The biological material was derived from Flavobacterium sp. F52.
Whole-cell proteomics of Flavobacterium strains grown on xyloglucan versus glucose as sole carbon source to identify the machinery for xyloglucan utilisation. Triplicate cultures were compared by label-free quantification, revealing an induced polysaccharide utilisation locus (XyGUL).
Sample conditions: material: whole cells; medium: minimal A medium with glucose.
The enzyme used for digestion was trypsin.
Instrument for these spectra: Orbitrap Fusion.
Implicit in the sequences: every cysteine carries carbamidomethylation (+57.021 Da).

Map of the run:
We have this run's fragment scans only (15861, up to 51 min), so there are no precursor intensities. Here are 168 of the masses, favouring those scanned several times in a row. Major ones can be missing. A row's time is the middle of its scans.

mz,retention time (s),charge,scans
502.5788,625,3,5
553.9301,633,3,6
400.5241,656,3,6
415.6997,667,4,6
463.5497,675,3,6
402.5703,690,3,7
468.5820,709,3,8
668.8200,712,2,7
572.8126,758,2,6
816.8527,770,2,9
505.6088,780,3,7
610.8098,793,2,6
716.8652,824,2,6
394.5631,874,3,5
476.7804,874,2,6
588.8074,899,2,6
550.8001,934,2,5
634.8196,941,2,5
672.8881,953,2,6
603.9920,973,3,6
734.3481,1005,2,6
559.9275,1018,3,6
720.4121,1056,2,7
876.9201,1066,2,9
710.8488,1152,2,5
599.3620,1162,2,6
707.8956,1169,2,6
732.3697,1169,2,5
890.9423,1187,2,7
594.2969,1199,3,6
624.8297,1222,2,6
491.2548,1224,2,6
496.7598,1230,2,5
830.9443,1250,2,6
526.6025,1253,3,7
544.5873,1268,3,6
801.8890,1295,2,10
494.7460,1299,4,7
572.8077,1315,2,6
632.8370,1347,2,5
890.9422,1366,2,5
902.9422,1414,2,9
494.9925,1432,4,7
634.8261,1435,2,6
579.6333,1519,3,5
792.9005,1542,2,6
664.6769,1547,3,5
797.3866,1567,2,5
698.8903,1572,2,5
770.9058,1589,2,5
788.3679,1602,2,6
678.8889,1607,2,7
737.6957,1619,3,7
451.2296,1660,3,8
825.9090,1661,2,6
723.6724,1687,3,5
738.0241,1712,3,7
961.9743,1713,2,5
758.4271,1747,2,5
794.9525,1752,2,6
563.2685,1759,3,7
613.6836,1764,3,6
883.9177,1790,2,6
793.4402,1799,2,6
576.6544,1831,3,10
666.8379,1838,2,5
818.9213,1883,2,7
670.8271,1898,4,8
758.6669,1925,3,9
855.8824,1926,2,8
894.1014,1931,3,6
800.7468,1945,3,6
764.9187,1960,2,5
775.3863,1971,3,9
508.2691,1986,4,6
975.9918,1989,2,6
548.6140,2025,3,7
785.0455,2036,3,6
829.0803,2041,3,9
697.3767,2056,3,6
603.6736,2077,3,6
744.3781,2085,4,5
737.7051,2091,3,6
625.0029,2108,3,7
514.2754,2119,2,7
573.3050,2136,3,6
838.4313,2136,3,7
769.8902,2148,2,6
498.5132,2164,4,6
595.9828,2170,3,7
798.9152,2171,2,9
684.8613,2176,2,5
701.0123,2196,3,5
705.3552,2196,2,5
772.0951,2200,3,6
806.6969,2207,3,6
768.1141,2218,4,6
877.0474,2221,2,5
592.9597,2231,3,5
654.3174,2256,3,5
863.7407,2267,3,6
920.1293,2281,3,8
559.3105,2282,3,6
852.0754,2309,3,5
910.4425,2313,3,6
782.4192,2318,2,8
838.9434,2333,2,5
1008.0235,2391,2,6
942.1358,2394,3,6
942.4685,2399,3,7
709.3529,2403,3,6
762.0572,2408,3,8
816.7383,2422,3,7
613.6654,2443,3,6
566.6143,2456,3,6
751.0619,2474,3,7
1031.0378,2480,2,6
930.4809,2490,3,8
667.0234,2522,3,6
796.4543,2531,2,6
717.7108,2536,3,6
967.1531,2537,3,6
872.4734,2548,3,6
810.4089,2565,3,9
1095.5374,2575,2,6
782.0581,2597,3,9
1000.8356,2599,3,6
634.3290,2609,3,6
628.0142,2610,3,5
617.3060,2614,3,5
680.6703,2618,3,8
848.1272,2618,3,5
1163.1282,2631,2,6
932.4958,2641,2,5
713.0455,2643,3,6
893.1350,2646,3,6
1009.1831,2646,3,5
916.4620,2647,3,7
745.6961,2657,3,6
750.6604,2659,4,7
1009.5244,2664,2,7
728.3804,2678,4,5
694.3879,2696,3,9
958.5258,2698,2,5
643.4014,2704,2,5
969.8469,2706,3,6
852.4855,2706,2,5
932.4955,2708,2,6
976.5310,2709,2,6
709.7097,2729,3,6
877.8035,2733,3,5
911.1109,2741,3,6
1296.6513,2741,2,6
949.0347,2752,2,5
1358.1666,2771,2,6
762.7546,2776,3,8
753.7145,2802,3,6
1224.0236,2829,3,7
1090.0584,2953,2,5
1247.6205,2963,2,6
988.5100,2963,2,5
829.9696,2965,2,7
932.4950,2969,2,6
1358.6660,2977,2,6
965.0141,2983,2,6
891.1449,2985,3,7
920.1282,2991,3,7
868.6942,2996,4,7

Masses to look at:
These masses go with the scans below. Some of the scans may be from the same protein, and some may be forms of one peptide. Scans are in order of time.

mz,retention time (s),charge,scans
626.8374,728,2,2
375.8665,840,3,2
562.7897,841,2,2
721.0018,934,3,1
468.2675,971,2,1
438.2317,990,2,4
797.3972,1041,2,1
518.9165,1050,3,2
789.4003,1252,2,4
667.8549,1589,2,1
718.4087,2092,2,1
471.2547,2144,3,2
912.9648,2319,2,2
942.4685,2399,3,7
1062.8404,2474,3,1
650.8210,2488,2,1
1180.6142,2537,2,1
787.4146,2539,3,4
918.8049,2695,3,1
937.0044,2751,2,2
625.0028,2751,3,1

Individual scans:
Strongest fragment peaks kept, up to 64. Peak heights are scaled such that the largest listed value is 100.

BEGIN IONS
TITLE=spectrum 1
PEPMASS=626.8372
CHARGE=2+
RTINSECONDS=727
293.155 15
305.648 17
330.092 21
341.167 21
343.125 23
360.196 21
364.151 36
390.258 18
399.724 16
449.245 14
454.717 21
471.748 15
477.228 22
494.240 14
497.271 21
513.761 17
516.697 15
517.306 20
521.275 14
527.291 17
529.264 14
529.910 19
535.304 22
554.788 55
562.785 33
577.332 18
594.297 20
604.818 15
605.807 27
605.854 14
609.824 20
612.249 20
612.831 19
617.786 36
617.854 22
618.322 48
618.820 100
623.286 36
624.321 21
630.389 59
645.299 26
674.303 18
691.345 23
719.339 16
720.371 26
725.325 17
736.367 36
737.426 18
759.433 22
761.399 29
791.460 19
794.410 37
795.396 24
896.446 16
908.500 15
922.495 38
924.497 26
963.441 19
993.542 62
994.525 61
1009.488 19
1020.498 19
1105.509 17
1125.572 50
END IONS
Peaks accounted for: y(8)+ (993.542); y(5)+ (630.389); p-NH3++ (618.322); y(7)+ (922.495); b(6)+ (736.367); internal AYE (364.151); b(5)+ (623.286); y(9)++ (562.785); y(6)+ (759.433); y(8)++ (497.271); y(4)+ (517.306); b(6)-NH3+ (719.339); b(4)+ (494.240)
Best hit: KMAYEIQNKK
Match probability: 99%
Other possibilities: none

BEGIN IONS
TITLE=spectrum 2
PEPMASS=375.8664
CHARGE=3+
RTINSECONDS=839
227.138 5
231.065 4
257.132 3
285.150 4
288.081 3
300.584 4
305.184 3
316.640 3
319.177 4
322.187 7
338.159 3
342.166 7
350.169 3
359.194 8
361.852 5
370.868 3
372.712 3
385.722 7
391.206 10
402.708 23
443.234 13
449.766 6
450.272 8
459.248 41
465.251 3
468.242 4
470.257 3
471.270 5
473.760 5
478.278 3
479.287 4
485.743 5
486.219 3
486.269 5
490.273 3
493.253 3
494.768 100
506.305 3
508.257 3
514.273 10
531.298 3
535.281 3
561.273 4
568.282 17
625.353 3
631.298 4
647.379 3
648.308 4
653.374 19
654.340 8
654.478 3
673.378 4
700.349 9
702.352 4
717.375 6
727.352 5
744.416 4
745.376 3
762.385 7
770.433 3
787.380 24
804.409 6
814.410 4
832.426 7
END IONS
Peaks accounted for: y(8)++ (494.768); y(7)++ (459.248); y(6)-NH3+ (787.380); y(6)++ (402.708); y(3)-NH3+ (443.234); y(4)-NH3+ (514.273); b(4)-H2O+ (391.206); y(5)-NH3+ (700.349); y(5)++ (359.194); b(3)+ (322.187); y(6)+ (804.409); y(5)+ (717.375); y(4)+ (531.298)
Best hit: HAISWAERR
Match probability: 99%
Other possibilities: none

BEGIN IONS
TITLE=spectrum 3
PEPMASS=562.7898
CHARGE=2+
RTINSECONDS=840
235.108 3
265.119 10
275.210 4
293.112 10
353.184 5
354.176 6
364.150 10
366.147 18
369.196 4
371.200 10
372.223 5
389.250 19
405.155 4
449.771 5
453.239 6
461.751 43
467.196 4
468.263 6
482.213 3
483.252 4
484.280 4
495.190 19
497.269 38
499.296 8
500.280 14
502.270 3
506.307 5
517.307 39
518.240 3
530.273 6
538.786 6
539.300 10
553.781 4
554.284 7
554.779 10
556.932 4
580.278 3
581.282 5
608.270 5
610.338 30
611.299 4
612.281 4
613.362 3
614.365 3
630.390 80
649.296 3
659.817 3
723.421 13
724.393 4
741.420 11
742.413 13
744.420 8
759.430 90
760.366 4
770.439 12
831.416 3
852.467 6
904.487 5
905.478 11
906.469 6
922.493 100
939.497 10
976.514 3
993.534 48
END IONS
Relative to scan 1, the neutral mass is about 128.09 Da lighter. Shared peaks include scan 1's y(4)+, y(5)+, y(6)+, y(7)+, y(8)+ and y(8)++. Shifted by that mass: scan 1's b(4)+ to 366.147 (b(3)+ here), b(5)+ to 495.190 (b(4)+ here), b(6)+ to 608.270 (b(5)+ here).
Peaks accounted for: y(7)+ (922.493); y(6)+ (759.430); y(5)+ (630.390); y(8)+ (993.534); y(7)++ (461.751); y(4)+ (517.307); y(8)++ (497.269); y(3)+ (389.250); b(4)+ (495.190); b(3)+ (366.147); y(4)-NH3+ (500.280); y(6)-NH3+ (742.413); y(6)-H2O+ (741.420); y(7)-NH3+ (905.478); internal AYE (364.150); internal YE (293.112); internal QNK (371.200); internal YE-CO (265.119); y(4)-H2O+ (499.296); y(7)-NH3++ (453.239); y(7)-H2O+ (904.487); b(5)+ (608.270); y(3)-NH3+ (372.223); y(2)+ (275.210); a(4)+ (467.196); p-H2O++ (553.781); internal AY (235.108); y(5)-NH3+ (613.362); a(5)+ (580.278); y(8)-NH3+ (976.514)
Best hit: MAYEIQNKK
Match probability: 99%
Other possibilities: none

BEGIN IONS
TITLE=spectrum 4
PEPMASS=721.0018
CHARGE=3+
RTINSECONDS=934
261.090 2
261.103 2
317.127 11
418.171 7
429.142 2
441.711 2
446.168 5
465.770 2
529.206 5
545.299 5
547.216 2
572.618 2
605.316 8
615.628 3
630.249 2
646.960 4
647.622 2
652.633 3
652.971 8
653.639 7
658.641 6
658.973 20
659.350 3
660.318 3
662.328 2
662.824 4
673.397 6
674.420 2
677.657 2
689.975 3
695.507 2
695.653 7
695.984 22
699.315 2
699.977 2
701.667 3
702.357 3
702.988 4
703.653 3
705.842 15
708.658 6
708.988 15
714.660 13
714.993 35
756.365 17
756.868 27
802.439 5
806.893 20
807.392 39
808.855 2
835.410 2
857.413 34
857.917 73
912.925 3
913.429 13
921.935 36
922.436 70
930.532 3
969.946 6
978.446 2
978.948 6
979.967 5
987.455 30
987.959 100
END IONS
Peaks accounted for: no assignments
Best hit: not identified
Seems to contain ions of: GQMETTTSDYDKEKLQER, charge 3, m/z 720.33; its peaks: b(3)+ (317.127); b(4)+ (446.168); b(5)+ (547.216); y(5)+ (673.397); y(6)+ (802.439); y(7)+ (930.532)

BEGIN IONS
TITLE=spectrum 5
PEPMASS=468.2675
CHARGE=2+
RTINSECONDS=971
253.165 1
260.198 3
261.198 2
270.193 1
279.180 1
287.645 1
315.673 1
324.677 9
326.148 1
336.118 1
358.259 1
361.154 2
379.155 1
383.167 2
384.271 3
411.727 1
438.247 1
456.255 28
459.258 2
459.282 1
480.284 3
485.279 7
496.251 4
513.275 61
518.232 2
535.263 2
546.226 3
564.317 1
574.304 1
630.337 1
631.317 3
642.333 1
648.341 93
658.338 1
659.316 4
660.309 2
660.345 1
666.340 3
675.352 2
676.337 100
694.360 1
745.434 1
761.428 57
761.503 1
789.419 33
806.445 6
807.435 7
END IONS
Peaks accounted for: b(6)+ (676.337); y(6)-H2O+ (648.341); b(5)+ (513.275); a(7)+ (761.428); b(7)+ (789.419); b(4)+ (456.255); y(6)-H2O++ (324.677); a(5)+ (485.279); b(6)-NH3+ (659.316); b(5)-NH3+ (496.251); y(4)+ (480.284); y(6)+ (666.340); y(2)+ (260.198); p-H2O++ (459.258); y(7)++ (411.727); b(2)-NH3+ (253.165); internal DGY (336.118); b(4)-H2O+ (438.247); b(6)-H2O+ (658.338); b(2)+ (270.193)
Best hit: LRADGYLK
Match probability: 99%
Other possibilities: none

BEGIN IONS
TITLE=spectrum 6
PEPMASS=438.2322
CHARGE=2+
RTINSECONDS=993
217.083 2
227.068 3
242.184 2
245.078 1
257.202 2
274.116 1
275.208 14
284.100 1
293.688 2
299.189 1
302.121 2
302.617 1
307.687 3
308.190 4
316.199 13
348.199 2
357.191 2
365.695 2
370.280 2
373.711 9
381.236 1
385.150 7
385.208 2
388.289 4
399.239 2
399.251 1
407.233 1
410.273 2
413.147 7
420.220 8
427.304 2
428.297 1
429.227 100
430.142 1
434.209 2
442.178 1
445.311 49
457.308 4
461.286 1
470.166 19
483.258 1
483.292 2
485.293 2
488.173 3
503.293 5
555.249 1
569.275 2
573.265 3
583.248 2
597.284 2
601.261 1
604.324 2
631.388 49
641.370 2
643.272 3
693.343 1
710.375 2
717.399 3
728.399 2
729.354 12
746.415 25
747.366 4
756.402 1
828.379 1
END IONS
Peaks accounted for: p-H2O++ (429.227); y(5)+ (631.388); y(4)+ (445.311); y(6)+ (746.415); b(4)-H2O+ (470.166); y(2)+ (275.208); y(5)++ (316.199); b(6)+ (729.354); y(6)++ (373.711); b(3)-H2O+ (413.147); y(3)+ (388.289); y(5)-NH3++ (307.687); b(4)+ (488.173); b(2)-H2O+ (227.068); a(5)+ (573.265); a(2)+ (217.083); y(4)-H2O+ (427.304); y(3)-H2O+ (370.280); internal WGL (357.191); b(5)-H2O+ (583.248); internal LK (242.184); y(6)-H2O+ (728.399); b(2)+ (245.078); b(5)+ (601.261)
Best hit: EDWGLKK
Match probability: 99%
Other possibilities: none

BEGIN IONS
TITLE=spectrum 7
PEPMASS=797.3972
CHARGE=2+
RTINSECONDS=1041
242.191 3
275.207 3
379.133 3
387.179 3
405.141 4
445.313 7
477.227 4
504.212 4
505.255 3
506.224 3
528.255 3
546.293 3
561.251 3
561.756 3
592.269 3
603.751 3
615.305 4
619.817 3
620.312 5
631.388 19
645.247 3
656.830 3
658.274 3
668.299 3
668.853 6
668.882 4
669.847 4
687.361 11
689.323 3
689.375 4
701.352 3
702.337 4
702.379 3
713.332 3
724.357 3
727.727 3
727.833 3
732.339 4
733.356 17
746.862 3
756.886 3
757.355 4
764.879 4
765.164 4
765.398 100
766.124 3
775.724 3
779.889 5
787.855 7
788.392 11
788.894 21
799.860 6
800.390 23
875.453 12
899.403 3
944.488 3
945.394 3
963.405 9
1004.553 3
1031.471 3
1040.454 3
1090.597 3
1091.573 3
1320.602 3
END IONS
Compared with scan 6, the neutral mass is about 718.33 Da heavier. The peaks in common include that scan's y(2)+, y(4)+ and y(5)+. Shifted by that mass: scan 6's b(2)+ to 963.405 (b(9)+ here).
Peaks accounted for: p-CH4SO++ (765.398); p-NH3++ (788.894); y(5)+ (631.388); y(7)+ (875.453); p-H2O++ (788.392); b(9)+ (963.405); y(4)+ (445.313); y(11)++ (668.853); b(4)+ (405.141); b(5)+ (504.212); b(9)-CH4SO+ (899.403); y(9)+ (1090.597); b(9)-H2O+ (945.394); y(2)+ (275.207); b(13)++ (724.357); b(11)++ (603.751)
Best hit: GAEM[Oxidation]VSKEDWGLKK
Match probability: 99%
Other possibilities: none

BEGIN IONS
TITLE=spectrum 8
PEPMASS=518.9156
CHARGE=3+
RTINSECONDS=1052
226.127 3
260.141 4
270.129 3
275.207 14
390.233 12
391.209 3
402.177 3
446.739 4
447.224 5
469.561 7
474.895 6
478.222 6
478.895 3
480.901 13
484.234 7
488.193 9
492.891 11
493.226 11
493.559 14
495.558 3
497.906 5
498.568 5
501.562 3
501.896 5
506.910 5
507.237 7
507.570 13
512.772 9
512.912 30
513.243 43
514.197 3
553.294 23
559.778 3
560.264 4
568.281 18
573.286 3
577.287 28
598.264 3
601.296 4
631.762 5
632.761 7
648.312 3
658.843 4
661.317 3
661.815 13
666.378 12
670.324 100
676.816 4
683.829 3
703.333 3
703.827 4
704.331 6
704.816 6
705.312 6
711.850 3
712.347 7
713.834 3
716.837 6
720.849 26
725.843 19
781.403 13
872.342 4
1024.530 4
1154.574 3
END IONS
Peaks accounted for: y(10)++ (670.324); p-NH3+++ (513.243); p-H2O+++ (512.912); y(9)++ (577.287); y(11)++ (720.849); y(4)+ (553.294); y(9)-H2O++ (568.281); y(2)+ (275.207); y(10)-NH3++ (661.815); y(11)+++ (480.901); y(6)+ (781.403); y(3)+ (390.233); y(5)+ (666.378); internal EDKD (488.193); y(8)++ (512.772); y(11)-NH3++ (712.347); b(11)++ (704.816); b(11)++ M+1 (705.312); b(10)-H2O++ (631.762); b(7)-NH3+ (872.342); y(8)+ (1024.530); y(7)-NH3++ (446.739); y(11)-H2O++ (711.850); y(6)++ (391.209); y(10)-H2O++ (661.317); b(4)-NH3+ (514.197); b(3)+ (402.177)
Best hit: NTWEDKDLYDKK
Match probability: 99%
Other possibilities: none

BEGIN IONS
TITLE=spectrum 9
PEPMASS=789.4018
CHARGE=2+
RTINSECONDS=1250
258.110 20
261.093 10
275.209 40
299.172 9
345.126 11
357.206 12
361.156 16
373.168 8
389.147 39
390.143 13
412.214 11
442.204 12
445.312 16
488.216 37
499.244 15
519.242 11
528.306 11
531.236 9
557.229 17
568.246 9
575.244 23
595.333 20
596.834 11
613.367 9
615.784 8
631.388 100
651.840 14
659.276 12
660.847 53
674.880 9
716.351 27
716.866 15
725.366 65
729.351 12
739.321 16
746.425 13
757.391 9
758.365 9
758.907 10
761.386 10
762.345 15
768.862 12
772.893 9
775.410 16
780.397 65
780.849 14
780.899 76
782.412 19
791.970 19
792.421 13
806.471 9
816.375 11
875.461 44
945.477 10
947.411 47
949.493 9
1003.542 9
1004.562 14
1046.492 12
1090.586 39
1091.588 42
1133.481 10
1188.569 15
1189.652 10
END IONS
Compared with scan 7, the neutral mass is about 15.99 Da lighter. Recurring here: that scan's y(2)+, y(4)+, y(5)+, y(7)+ and y(9)+. Moved by the same mass, divided by the ion's charge: scan 7's b(4)+ to 389.147, b(5)+ to 488.216, b(9)+ to 947.411, b(13)++ to 716.351, y(11)++ to 660.847.
Peaks accounted for: y(5)+ (631.388); p-NH3++ (780.899); p-H2O++ (780.397); y(12)++ (725.366); y(11)++ (660.847); b(9)+ (947.411); y(7)+ (875.461); y(9)+ M+1 (1091.588); y(2)+ (275.209); b(4)+ (389.147); y(9)+ (1090.586); b(5)+ (488.216); b(13)++ (716.351); b(6)+ (575.244); b(3)+ (258.110); y(10)++ (595.333); b(6)-H2O+ (557.229); y(4)+ (445.312); y(12)-NH3++ (716.866); y(11)-H2O++ (651.840); y(6)+ (746.425); y(10)+ (1189.652); b(10)+ (1133.481); y(8)+ (1003.542); internal KED (373.168)
Best hit: GAEMVSKEDWGLKK
Match probability: 99%
Other possibilities: none

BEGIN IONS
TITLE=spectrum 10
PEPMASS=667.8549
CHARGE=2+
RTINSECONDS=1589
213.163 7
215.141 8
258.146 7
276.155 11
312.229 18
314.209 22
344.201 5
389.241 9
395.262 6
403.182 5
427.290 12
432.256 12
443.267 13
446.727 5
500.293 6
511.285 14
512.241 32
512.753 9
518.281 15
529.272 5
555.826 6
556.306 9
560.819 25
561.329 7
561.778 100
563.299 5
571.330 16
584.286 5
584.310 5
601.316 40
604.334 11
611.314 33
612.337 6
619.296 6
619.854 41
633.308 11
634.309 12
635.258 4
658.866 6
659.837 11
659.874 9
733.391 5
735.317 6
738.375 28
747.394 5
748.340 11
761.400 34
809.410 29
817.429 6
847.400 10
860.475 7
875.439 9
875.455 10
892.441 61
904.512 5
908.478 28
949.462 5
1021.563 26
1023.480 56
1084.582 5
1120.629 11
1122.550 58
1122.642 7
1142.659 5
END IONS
Peaks accounted for: y(9)++ (561.778); y(7)+ (892.441); y(9)+ (1122.550); y(8)+ (1023.480); y(6)+ (761.400); y(10)++ (611.314); y(8)++ (512.241); b(3)+ (312.229); y(4)+ (518.281); b(4)+ (443.267); y(2)+ (276.155); y(5)+ (633.308); y(3)+ (389.241); y(2)-H2O+ (258.146); b(2)+ (213.163); b(7)+ (817.429); y(7)++ (446.727)
Best hit: LVVMMKDELEK
Match probability: 80%
Other possibilities: IVVMMKDELEK (15%)
The I/L forms fit the peaks equally well.

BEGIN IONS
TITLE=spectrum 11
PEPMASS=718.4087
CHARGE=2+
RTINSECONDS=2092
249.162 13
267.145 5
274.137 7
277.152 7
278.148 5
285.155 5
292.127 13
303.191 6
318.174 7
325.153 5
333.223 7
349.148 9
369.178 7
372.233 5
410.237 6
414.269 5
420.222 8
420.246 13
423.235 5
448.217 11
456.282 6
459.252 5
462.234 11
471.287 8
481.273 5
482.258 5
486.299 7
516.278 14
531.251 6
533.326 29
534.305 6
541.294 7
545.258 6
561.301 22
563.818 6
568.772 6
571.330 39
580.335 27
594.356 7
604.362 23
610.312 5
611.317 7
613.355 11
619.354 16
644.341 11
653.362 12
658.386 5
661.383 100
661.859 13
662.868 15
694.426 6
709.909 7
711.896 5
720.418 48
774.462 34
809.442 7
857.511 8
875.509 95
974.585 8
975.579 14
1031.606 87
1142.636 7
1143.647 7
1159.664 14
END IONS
Peaks accounted for: y(7)+ (661.383); y(9)+ (875.509); y(11)+ (1031.606); y(12)-H2O++ (571.330); y(8)+ (774.462); y(5)+ (533.326); y(12)++ (580.335); y(6)+ (604.362); b(5)+ (561.301); y(12)+ (1159.664); y(13)++ (661.859); a(2)+ (249.162); internal YQ (292.127); y(4)+ (420.246); y(13)-NH3++ (653.362); internal YQGV (448.217); b(6)-H2O+ (644.341); b(4)+ (462.234); internal YQG (349.148); y(9)-H2O+ (857.511); y(10)+ (974.585); y(12)-NH3+ M+1 (1143.647); y(12)-NH3+ (1142.636); internal SVS (274.137); b(2)+ (277.152); internal QGV (285.155)
Best hit: IYQGVTLGALSVSK
Match probability: 99%
Other possibilities: none

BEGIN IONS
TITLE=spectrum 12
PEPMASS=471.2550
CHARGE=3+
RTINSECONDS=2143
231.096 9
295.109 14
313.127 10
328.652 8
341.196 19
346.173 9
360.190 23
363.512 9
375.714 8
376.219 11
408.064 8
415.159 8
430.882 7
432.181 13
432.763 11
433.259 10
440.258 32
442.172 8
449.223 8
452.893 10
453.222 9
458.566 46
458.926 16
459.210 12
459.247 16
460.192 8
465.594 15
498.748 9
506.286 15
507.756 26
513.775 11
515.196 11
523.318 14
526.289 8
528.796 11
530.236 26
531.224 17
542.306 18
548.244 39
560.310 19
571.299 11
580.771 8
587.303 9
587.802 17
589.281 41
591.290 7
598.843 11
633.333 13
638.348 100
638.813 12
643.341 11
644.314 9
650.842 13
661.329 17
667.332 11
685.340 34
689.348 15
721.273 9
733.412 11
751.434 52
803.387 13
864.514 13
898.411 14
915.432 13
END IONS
Peaks accounted for: y(5)+ (638.348); y(6)+ (751.434); b(5)+ (548.244); b(5)-H2O+ (530.236); b(5)-NH3+ (531.224); b(6)+ (661.329); y(4)+ (523.318); b(11)++ (633.333); y(7)+ (864.514); y(10)++ (598.843); y(7)++ (432.763); y(6)-H2O+ (733.412); y(6)++ (376.219)
Best hit: QSNFAILDFTKK
Match probability: 99%
Other possibilities: none

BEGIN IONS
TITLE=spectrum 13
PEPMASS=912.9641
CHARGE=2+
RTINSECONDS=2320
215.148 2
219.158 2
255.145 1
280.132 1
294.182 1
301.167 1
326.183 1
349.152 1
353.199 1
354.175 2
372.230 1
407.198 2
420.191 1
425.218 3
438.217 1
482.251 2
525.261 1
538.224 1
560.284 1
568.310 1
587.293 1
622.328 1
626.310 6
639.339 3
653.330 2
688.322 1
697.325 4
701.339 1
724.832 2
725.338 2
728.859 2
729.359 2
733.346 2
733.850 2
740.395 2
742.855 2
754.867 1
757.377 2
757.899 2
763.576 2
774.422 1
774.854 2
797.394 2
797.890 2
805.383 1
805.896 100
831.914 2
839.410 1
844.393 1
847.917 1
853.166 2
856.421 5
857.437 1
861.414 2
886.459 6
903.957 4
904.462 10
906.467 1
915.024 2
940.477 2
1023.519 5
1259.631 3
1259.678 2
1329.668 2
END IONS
Peaks accounted for: y(15)++ (805.896); y(6)+ (626.310); y(8)+ (886.459); y(16)++ (856.421); y(9)+ (1023.519); p-H2O++ (903.957); b(7)+ (639.339); y(13)++ M+1 (729.359); y(13)++ (728.859); internal PGQA (354.175); y(14)++ (757.377); b(6)+ (568.310); b(3)-H2O+ (294.182)
Best hit: LTPGQAAYHFISGYTAK
Match probability: 99%
Other possibilities: none

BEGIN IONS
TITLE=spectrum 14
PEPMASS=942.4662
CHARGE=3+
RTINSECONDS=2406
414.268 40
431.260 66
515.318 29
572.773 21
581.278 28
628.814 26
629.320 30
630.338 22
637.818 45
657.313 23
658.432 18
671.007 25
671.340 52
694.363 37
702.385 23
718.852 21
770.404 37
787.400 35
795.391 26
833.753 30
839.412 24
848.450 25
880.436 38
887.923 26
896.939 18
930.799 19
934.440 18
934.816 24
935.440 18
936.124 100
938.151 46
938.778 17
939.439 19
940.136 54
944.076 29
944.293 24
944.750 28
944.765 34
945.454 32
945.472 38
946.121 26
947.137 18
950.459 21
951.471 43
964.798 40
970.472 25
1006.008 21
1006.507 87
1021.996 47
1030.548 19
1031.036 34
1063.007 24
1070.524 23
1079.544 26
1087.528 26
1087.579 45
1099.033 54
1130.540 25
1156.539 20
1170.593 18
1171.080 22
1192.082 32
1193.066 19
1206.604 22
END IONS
Peaks accounted for: no assignments
Best hit: unidentified

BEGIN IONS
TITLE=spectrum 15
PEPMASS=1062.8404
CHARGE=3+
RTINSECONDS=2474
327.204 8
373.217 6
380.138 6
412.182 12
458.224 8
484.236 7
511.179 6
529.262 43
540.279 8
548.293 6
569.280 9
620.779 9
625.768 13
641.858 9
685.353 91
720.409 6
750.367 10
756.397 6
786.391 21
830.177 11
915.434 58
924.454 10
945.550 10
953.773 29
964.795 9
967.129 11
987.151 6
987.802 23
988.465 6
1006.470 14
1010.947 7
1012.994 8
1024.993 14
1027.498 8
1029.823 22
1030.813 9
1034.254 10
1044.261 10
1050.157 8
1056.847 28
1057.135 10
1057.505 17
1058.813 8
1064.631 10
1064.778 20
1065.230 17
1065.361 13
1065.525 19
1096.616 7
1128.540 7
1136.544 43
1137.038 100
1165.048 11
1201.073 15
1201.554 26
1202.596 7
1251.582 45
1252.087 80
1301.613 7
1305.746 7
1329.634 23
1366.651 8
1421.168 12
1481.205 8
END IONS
Peaks accounted for: y(20)++ M+1 (1137.038); b(8)+ (685.353); y(22)++ M+1 (1252.087); b(10)+ (915.434); y(22)++ (1251.582); y(20)++ (1136.544); b(6)+ (529.262); p-H2O+++ (1056.847); y(24)++ (1329.634); y(29)+++ (1029.823); b(9)+ (786.391); y(21)++ (1201.073); y(26)-NH3++ (1421.168); b(5)+ (458.224); y(3)+ (373.217); y(6)+ (720.409); y(9)++ (548.293)
Best hit: VAGTEAGVTEPQPNFSACFGAPFMPLHPTR
Match probability: 90%
Other possibilities: none

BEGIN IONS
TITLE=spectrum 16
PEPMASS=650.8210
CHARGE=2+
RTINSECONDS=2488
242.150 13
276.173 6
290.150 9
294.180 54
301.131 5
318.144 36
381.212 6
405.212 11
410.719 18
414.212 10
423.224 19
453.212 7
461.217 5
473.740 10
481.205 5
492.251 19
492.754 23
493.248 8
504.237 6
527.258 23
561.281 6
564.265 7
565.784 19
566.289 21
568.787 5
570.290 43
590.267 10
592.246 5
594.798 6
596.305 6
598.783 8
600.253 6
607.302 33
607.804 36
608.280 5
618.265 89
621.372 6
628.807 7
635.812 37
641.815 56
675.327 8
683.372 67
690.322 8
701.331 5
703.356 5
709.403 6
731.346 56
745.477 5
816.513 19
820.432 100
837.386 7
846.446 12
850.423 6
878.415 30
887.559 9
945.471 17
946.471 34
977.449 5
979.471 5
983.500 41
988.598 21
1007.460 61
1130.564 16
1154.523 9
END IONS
Peaks accounted for: y(6)+ (820.432); b(5)+ (618.265); y(5)+ (683.372); b(8)+ (1007.460); p-H2O++ (641.815); b(6)+ (731.346); y(2)+ (294.180); y(4)+ (570.290); y(7)+ (983.500); b(3)+ (318.144); b(7)+ (878.415); internal HLFE (527.258); y(7)++ M+1 (492.754); y(8)++ M+1 (566.289); y(3)+ (423.224); y(7)++ (492.251); y(8)++ (565.784); y(6)++ (410.719); y(8)+ (1130.564); y(3)-H2O+ (405.212); internal YHL (414.212); a(5)+ (590.267); a(3)+ (290.150); b(9)+ (1154.523); a(4)+ (453.212); b(8)++ (504.237); internal FYHL (561.281); a(7)+ (850.423); b(5)-H2O+ (600.253); b(4)+ (481.205); a(6)+ (703.356)
Best hit: [Delta:H(2)C(2)]-SGFYHLFEFK
Match probability: 60%
Other possibilities: none

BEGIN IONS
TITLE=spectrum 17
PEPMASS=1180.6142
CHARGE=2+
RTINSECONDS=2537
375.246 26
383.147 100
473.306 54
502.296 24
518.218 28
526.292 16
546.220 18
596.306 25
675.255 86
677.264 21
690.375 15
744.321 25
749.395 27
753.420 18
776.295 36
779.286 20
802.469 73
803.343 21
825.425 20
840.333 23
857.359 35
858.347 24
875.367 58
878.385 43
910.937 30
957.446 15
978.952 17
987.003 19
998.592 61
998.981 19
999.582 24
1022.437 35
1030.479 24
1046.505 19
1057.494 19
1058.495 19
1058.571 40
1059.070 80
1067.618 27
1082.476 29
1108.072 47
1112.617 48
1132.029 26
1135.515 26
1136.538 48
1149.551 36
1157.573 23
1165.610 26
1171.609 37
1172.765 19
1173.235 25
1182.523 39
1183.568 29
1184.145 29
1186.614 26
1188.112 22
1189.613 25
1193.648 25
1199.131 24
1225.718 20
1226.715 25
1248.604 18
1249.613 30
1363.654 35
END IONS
Peaks accounted for: b(3)+ (383.147); b(5)+ (675.255); y(7)+ (802.469); y(9)+ (998.592); b(7)+ (875.367); y(4)+ (473.306); y(10)+ (1112.617); p-H2O++ (1171.609); b(6)+ (776.295); b(7)-H2O+ (857.359); b(8)+ (1022.437); a(4)+ (518.218); b(9)+ (1135.515); y(11)+ M+1 (1226.715); b(7)-NH3+ (858.347); y(11)+ (1225.718); b(4)+ (546.220); b(10)+ (1248.604)
Best hit: MNHYETVFILNPVLSEVQVK
Match probability: 99%
Other possibilities: none

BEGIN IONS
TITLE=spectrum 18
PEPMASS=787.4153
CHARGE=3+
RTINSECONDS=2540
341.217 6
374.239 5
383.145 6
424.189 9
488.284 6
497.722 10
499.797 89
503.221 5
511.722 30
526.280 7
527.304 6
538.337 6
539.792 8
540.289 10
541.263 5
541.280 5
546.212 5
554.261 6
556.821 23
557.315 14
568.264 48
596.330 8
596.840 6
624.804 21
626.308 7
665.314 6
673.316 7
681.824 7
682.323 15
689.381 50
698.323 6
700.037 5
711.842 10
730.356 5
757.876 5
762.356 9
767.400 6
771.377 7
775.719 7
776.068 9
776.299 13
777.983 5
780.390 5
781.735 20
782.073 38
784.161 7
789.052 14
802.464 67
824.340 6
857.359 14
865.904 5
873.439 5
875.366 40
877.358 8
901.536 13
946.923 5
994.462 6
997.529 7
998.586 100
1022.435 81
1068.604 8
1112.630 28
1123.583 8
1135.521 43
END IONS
Same neutral mass as scan 17, in a different charge state and at about the same time. Recurring here: that scan's b(4)+, b(6)+, b(7)+, b(8)+, b(9)+, y(7)+, y(9)+ and y(10)+.
Peaks accounted for: y(9)+ (998.586); y(9)++ (499.797); b(8)+ (1022.435); y(7)+ (802.464); y(6)+ (689.381); b(9)++ (568.264); b(9)+ (1135.521); b(7)+ (875.366); p-NH3+++ M+1 (782.073); b(8)++ (511.722); y(10)+ (1112.630); y(10)++ (556.821); b(10)++ (624.804); p-NH3+++ (781.735); b(7)-H2O+ (857.359); b(6)+ (776.299); y(8)+ (901.536); b(13)-NH3++ (771.377); b(11)-NH3++ (673.316); b(11)++ (681.824); b(3)+ (383.145); internal FILN (488.284); internal ILN (341.217); y(3)+ (374.239); b(4)+ (546.212); b(12)++ (730.356)
Best hit: MNHYETVFILNPVLSEVQVK
Match probability: 99%
Other possibilities: none

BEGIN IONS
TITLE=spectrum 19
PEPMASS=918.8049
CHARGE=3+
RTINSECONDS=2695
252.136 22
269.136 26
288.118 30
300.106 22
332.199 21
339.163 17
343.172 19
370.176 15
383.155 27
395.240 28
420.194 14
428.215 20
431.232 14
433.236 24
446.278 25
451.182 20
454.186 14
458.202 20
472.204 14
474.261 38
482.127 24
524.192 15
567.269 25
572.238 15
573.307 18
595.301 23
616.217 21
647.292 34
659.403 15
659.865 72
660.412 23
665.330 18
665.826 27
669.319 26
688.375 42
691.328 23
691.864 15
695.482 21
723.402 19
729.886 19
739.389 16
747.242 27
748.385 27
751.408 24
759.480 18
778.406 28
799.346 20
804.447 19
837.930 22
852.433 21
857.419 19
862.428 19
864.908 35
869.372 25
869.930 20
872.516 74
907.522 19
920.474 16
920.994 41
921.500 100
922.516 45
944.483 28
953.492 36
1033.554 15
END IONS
Peaks accounted for: y(9)+ (872.516); y(14)++ (688.375); y(19)++ (953.492); b(6)-H2O+ (647.292); internal SEA (288.118); b(7)+ (778.406); y(19)-H2O++ (944.483); y(4)+ (433.236); y(17)-H2O++ (852.433); internal SEAY (451.182); b(9)+ (920.474); y(6)+ (659.403); b(10)+ (1033.554)
Best hit: TISEAYLAALACDPTSAFGGVLIANTK
Match probability: 90%
Other possibilities: none

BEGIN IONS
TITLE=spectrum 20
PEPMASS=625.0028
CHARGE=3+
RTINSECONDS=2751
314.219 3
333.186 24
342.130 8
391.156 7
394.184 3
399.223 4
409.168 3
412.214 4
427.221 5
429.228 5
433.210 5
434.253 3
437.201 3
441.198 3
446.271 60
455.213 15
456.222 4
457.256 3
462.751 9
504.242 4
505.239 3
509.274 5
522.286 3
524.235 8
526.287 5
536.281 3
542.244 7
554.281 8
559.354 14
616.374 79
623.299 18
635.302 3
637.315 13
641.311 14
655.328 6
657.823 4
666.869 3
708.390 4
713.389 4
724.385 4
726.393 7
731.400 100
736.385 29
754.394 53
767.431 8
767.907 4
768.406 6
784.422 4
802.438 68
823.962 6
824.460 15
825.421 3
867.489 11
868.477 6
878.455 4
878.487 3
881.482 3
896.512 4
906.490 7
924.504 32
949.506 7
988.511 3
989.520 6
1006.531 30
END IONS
Peaks accounted for: y(7)+ (731.400); y(6)+ (616.374); y(8)+ (802.438); y(4)+ (446.271); b(7)+ (754.394); b(9)+ (924.504); y(10)+ (1006.531); b(7)-H2O+ (736.385); y(3)+ (333.186); b(6)-H2O+ (623.299); internal PEDI (455.213); y(5)+ (559.354); b(6)+ (641.311); b(5)+ (554.281); internal PED (342.130); b(9)-H2O+ (906.490); internal PEDIS (542.244); internal GFAD (391.156); y(9)+ (949.506); internal PEDISI (655.328); a(5)+ (526.287); y(7)-H2O+ (713.389); internal DGIL (399.223); y(8)-H2O+ (784.422); y(17)-H2O++ (878.455); y(14)-NH3++ (708.390); b(4)+ (441.198); y(10)-H2O+ (988.511)
Best hit: VPEDISIIGFADGILASR
Match probability: 99%
Other possibilities: none

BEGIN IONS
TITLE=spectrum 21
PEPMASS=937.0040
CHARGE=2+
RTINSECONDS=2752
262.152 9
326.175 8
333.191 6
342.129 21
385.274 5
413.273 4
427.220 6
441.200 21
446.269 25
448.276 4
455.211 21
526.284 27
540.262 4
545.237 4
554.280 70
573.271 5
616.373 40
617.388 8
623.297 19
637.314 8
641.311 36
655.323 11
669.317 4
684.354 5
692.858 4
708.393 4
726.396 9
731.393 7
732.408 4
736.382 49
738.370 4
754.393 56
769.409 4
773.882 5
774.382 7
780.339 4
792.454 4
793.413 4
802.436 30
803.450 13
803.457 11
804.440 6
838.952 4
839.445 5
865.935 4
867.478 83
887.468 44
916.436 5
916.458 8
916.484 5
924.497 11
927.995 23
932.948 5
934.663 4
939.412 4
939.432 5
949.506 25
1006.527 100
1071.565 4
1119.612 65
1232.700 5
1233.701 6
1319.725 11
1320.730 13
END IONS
Same neutral mass as scan 20, at another charge and at about the same time. The peaks in common include scan 20's b(9)+, y(3)+, y(4)+, y(6)+, y(7)+, y(8)+, y(9)+ and y(10)+.
Peaks accounted for: y(10)+ (1006.527); b(8)+ (867.478); b(5)+ (554.280); y(11)+ (1119.612); b(7)+ (754.393); b(7)-H2O+ (736.382); y(17)++ (887.468); y(6)+ (616.373); b(6)+ (641.311); y(8)+ (802.436); a(5)+ (526.284); y(9)+ (949.506); y(4)+ (446.269); p-H2O++ (927.995); internal PEDI (455.211); internal PED (342.129); b(4)+ (441.200); b(6)-H2O+ (623.297); y(13)+ M+1 (1320.730); internal PEDISI (655.323); y(13)+ (1319.725); b(9)+ (924.497); a(7)+ (726.396); y(2)+ (262.152); y(7)+ (731.393); y(3)+ (333.191); y(12)+ M+1 (1233.701); y(12)+ (1232.700); b(10)+ (1071.565); y(14)-NH3++ (708.393); y(16)++ (838.952)
Best hit: VPEDISIIGFADGILASR
Match probability: 99%
Other possibilities: none

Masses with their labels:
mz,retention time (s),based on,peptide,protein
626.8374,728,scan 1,KMAYEIQNKK,rpsF
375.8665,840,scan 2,HAISWAERR,rpsF
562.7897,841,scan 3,MAYEIQNKK,rpsF
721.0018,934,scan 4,no label,-
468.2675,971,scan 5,LRADGYLK,Periplasmic binding protein/LacI transcriptional regulator (A0A444VU81)
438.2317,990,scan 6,EDWGLKK,rpsF
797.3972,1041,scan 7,GAEM[Oxidation]VSKEDWGLKK,rpsF
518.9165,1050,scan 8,NTWEDKDLYDKK,pckA
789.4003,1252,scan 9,GAEMVSKEDWGLKK,rpsF
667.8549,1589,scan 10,LVVMMKDELEK (I or L uncertain),YicC family protein (A0A246GCM1)
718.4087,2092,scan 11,IYQGVTLGALSVSK,Serine O-acetyltransferase (A0ABY0LHW7)
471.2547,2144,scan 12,QSNFAILDFTKK,pckA
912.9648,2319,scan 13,LTPGQAAYHFISGYTAK,pckA
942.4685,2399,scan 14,no label,-
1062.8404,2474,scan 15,VAGTEAGVTEPQPNFSACFGAPFMPLHPTR,pckA
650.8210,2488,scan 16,[Delta:H(2)C(2)]-SGFYHLFEFK (uncertain),"rpsF, if the peptide is right"
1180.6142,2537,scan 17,MNHYETVFILNPVLSEVQVK,rpsF
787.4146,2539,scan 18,MNHYETVFILNPVLSEVQVK,rpsF
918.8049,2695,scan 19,TISEAYLAALACDPTSAFGGVLIANTK,-
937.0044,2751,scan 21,VPEDISIIGFADGILASR,Periplasmic binding protein/LacI transcriptional regulator (A0A444VU81)
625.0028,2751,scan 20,VPEDISIIGFADGILASR,Periplasmic binding protein/LacI transcriptional regulator (A0A444VU81)

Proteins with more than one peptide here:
- Scans 1, 2, 3, 6, 7, 9, 17 and 18: 6 peptides of Small ribosomal subunit protein bS6 (rpsF, A0A444VSC3, Flavobacterium anhuiense). These scans cover residues 1-20, 34-56 and 96-104 of its 113 residues. Scan 16 may belong here too.
- Scans 5, 20 and 21: 2 peptides of Periplasmic binding protein/LacI transcriptional regulator (NU08_3787, A0A444VU81, Flavobacterium anhuiense). These scans cover residues 201-208 and 268-285 of its 341 residues.
- Scans 8, 12, 13 and 15: 4 peptides of Phosphoenolpyruvate carboxykinase (ATP) (pckA, A0AAC9D2D7, Flavobacterium anhuiense). These scans cover residues 175-186, 364-410 and 492-503 of its 534 residues.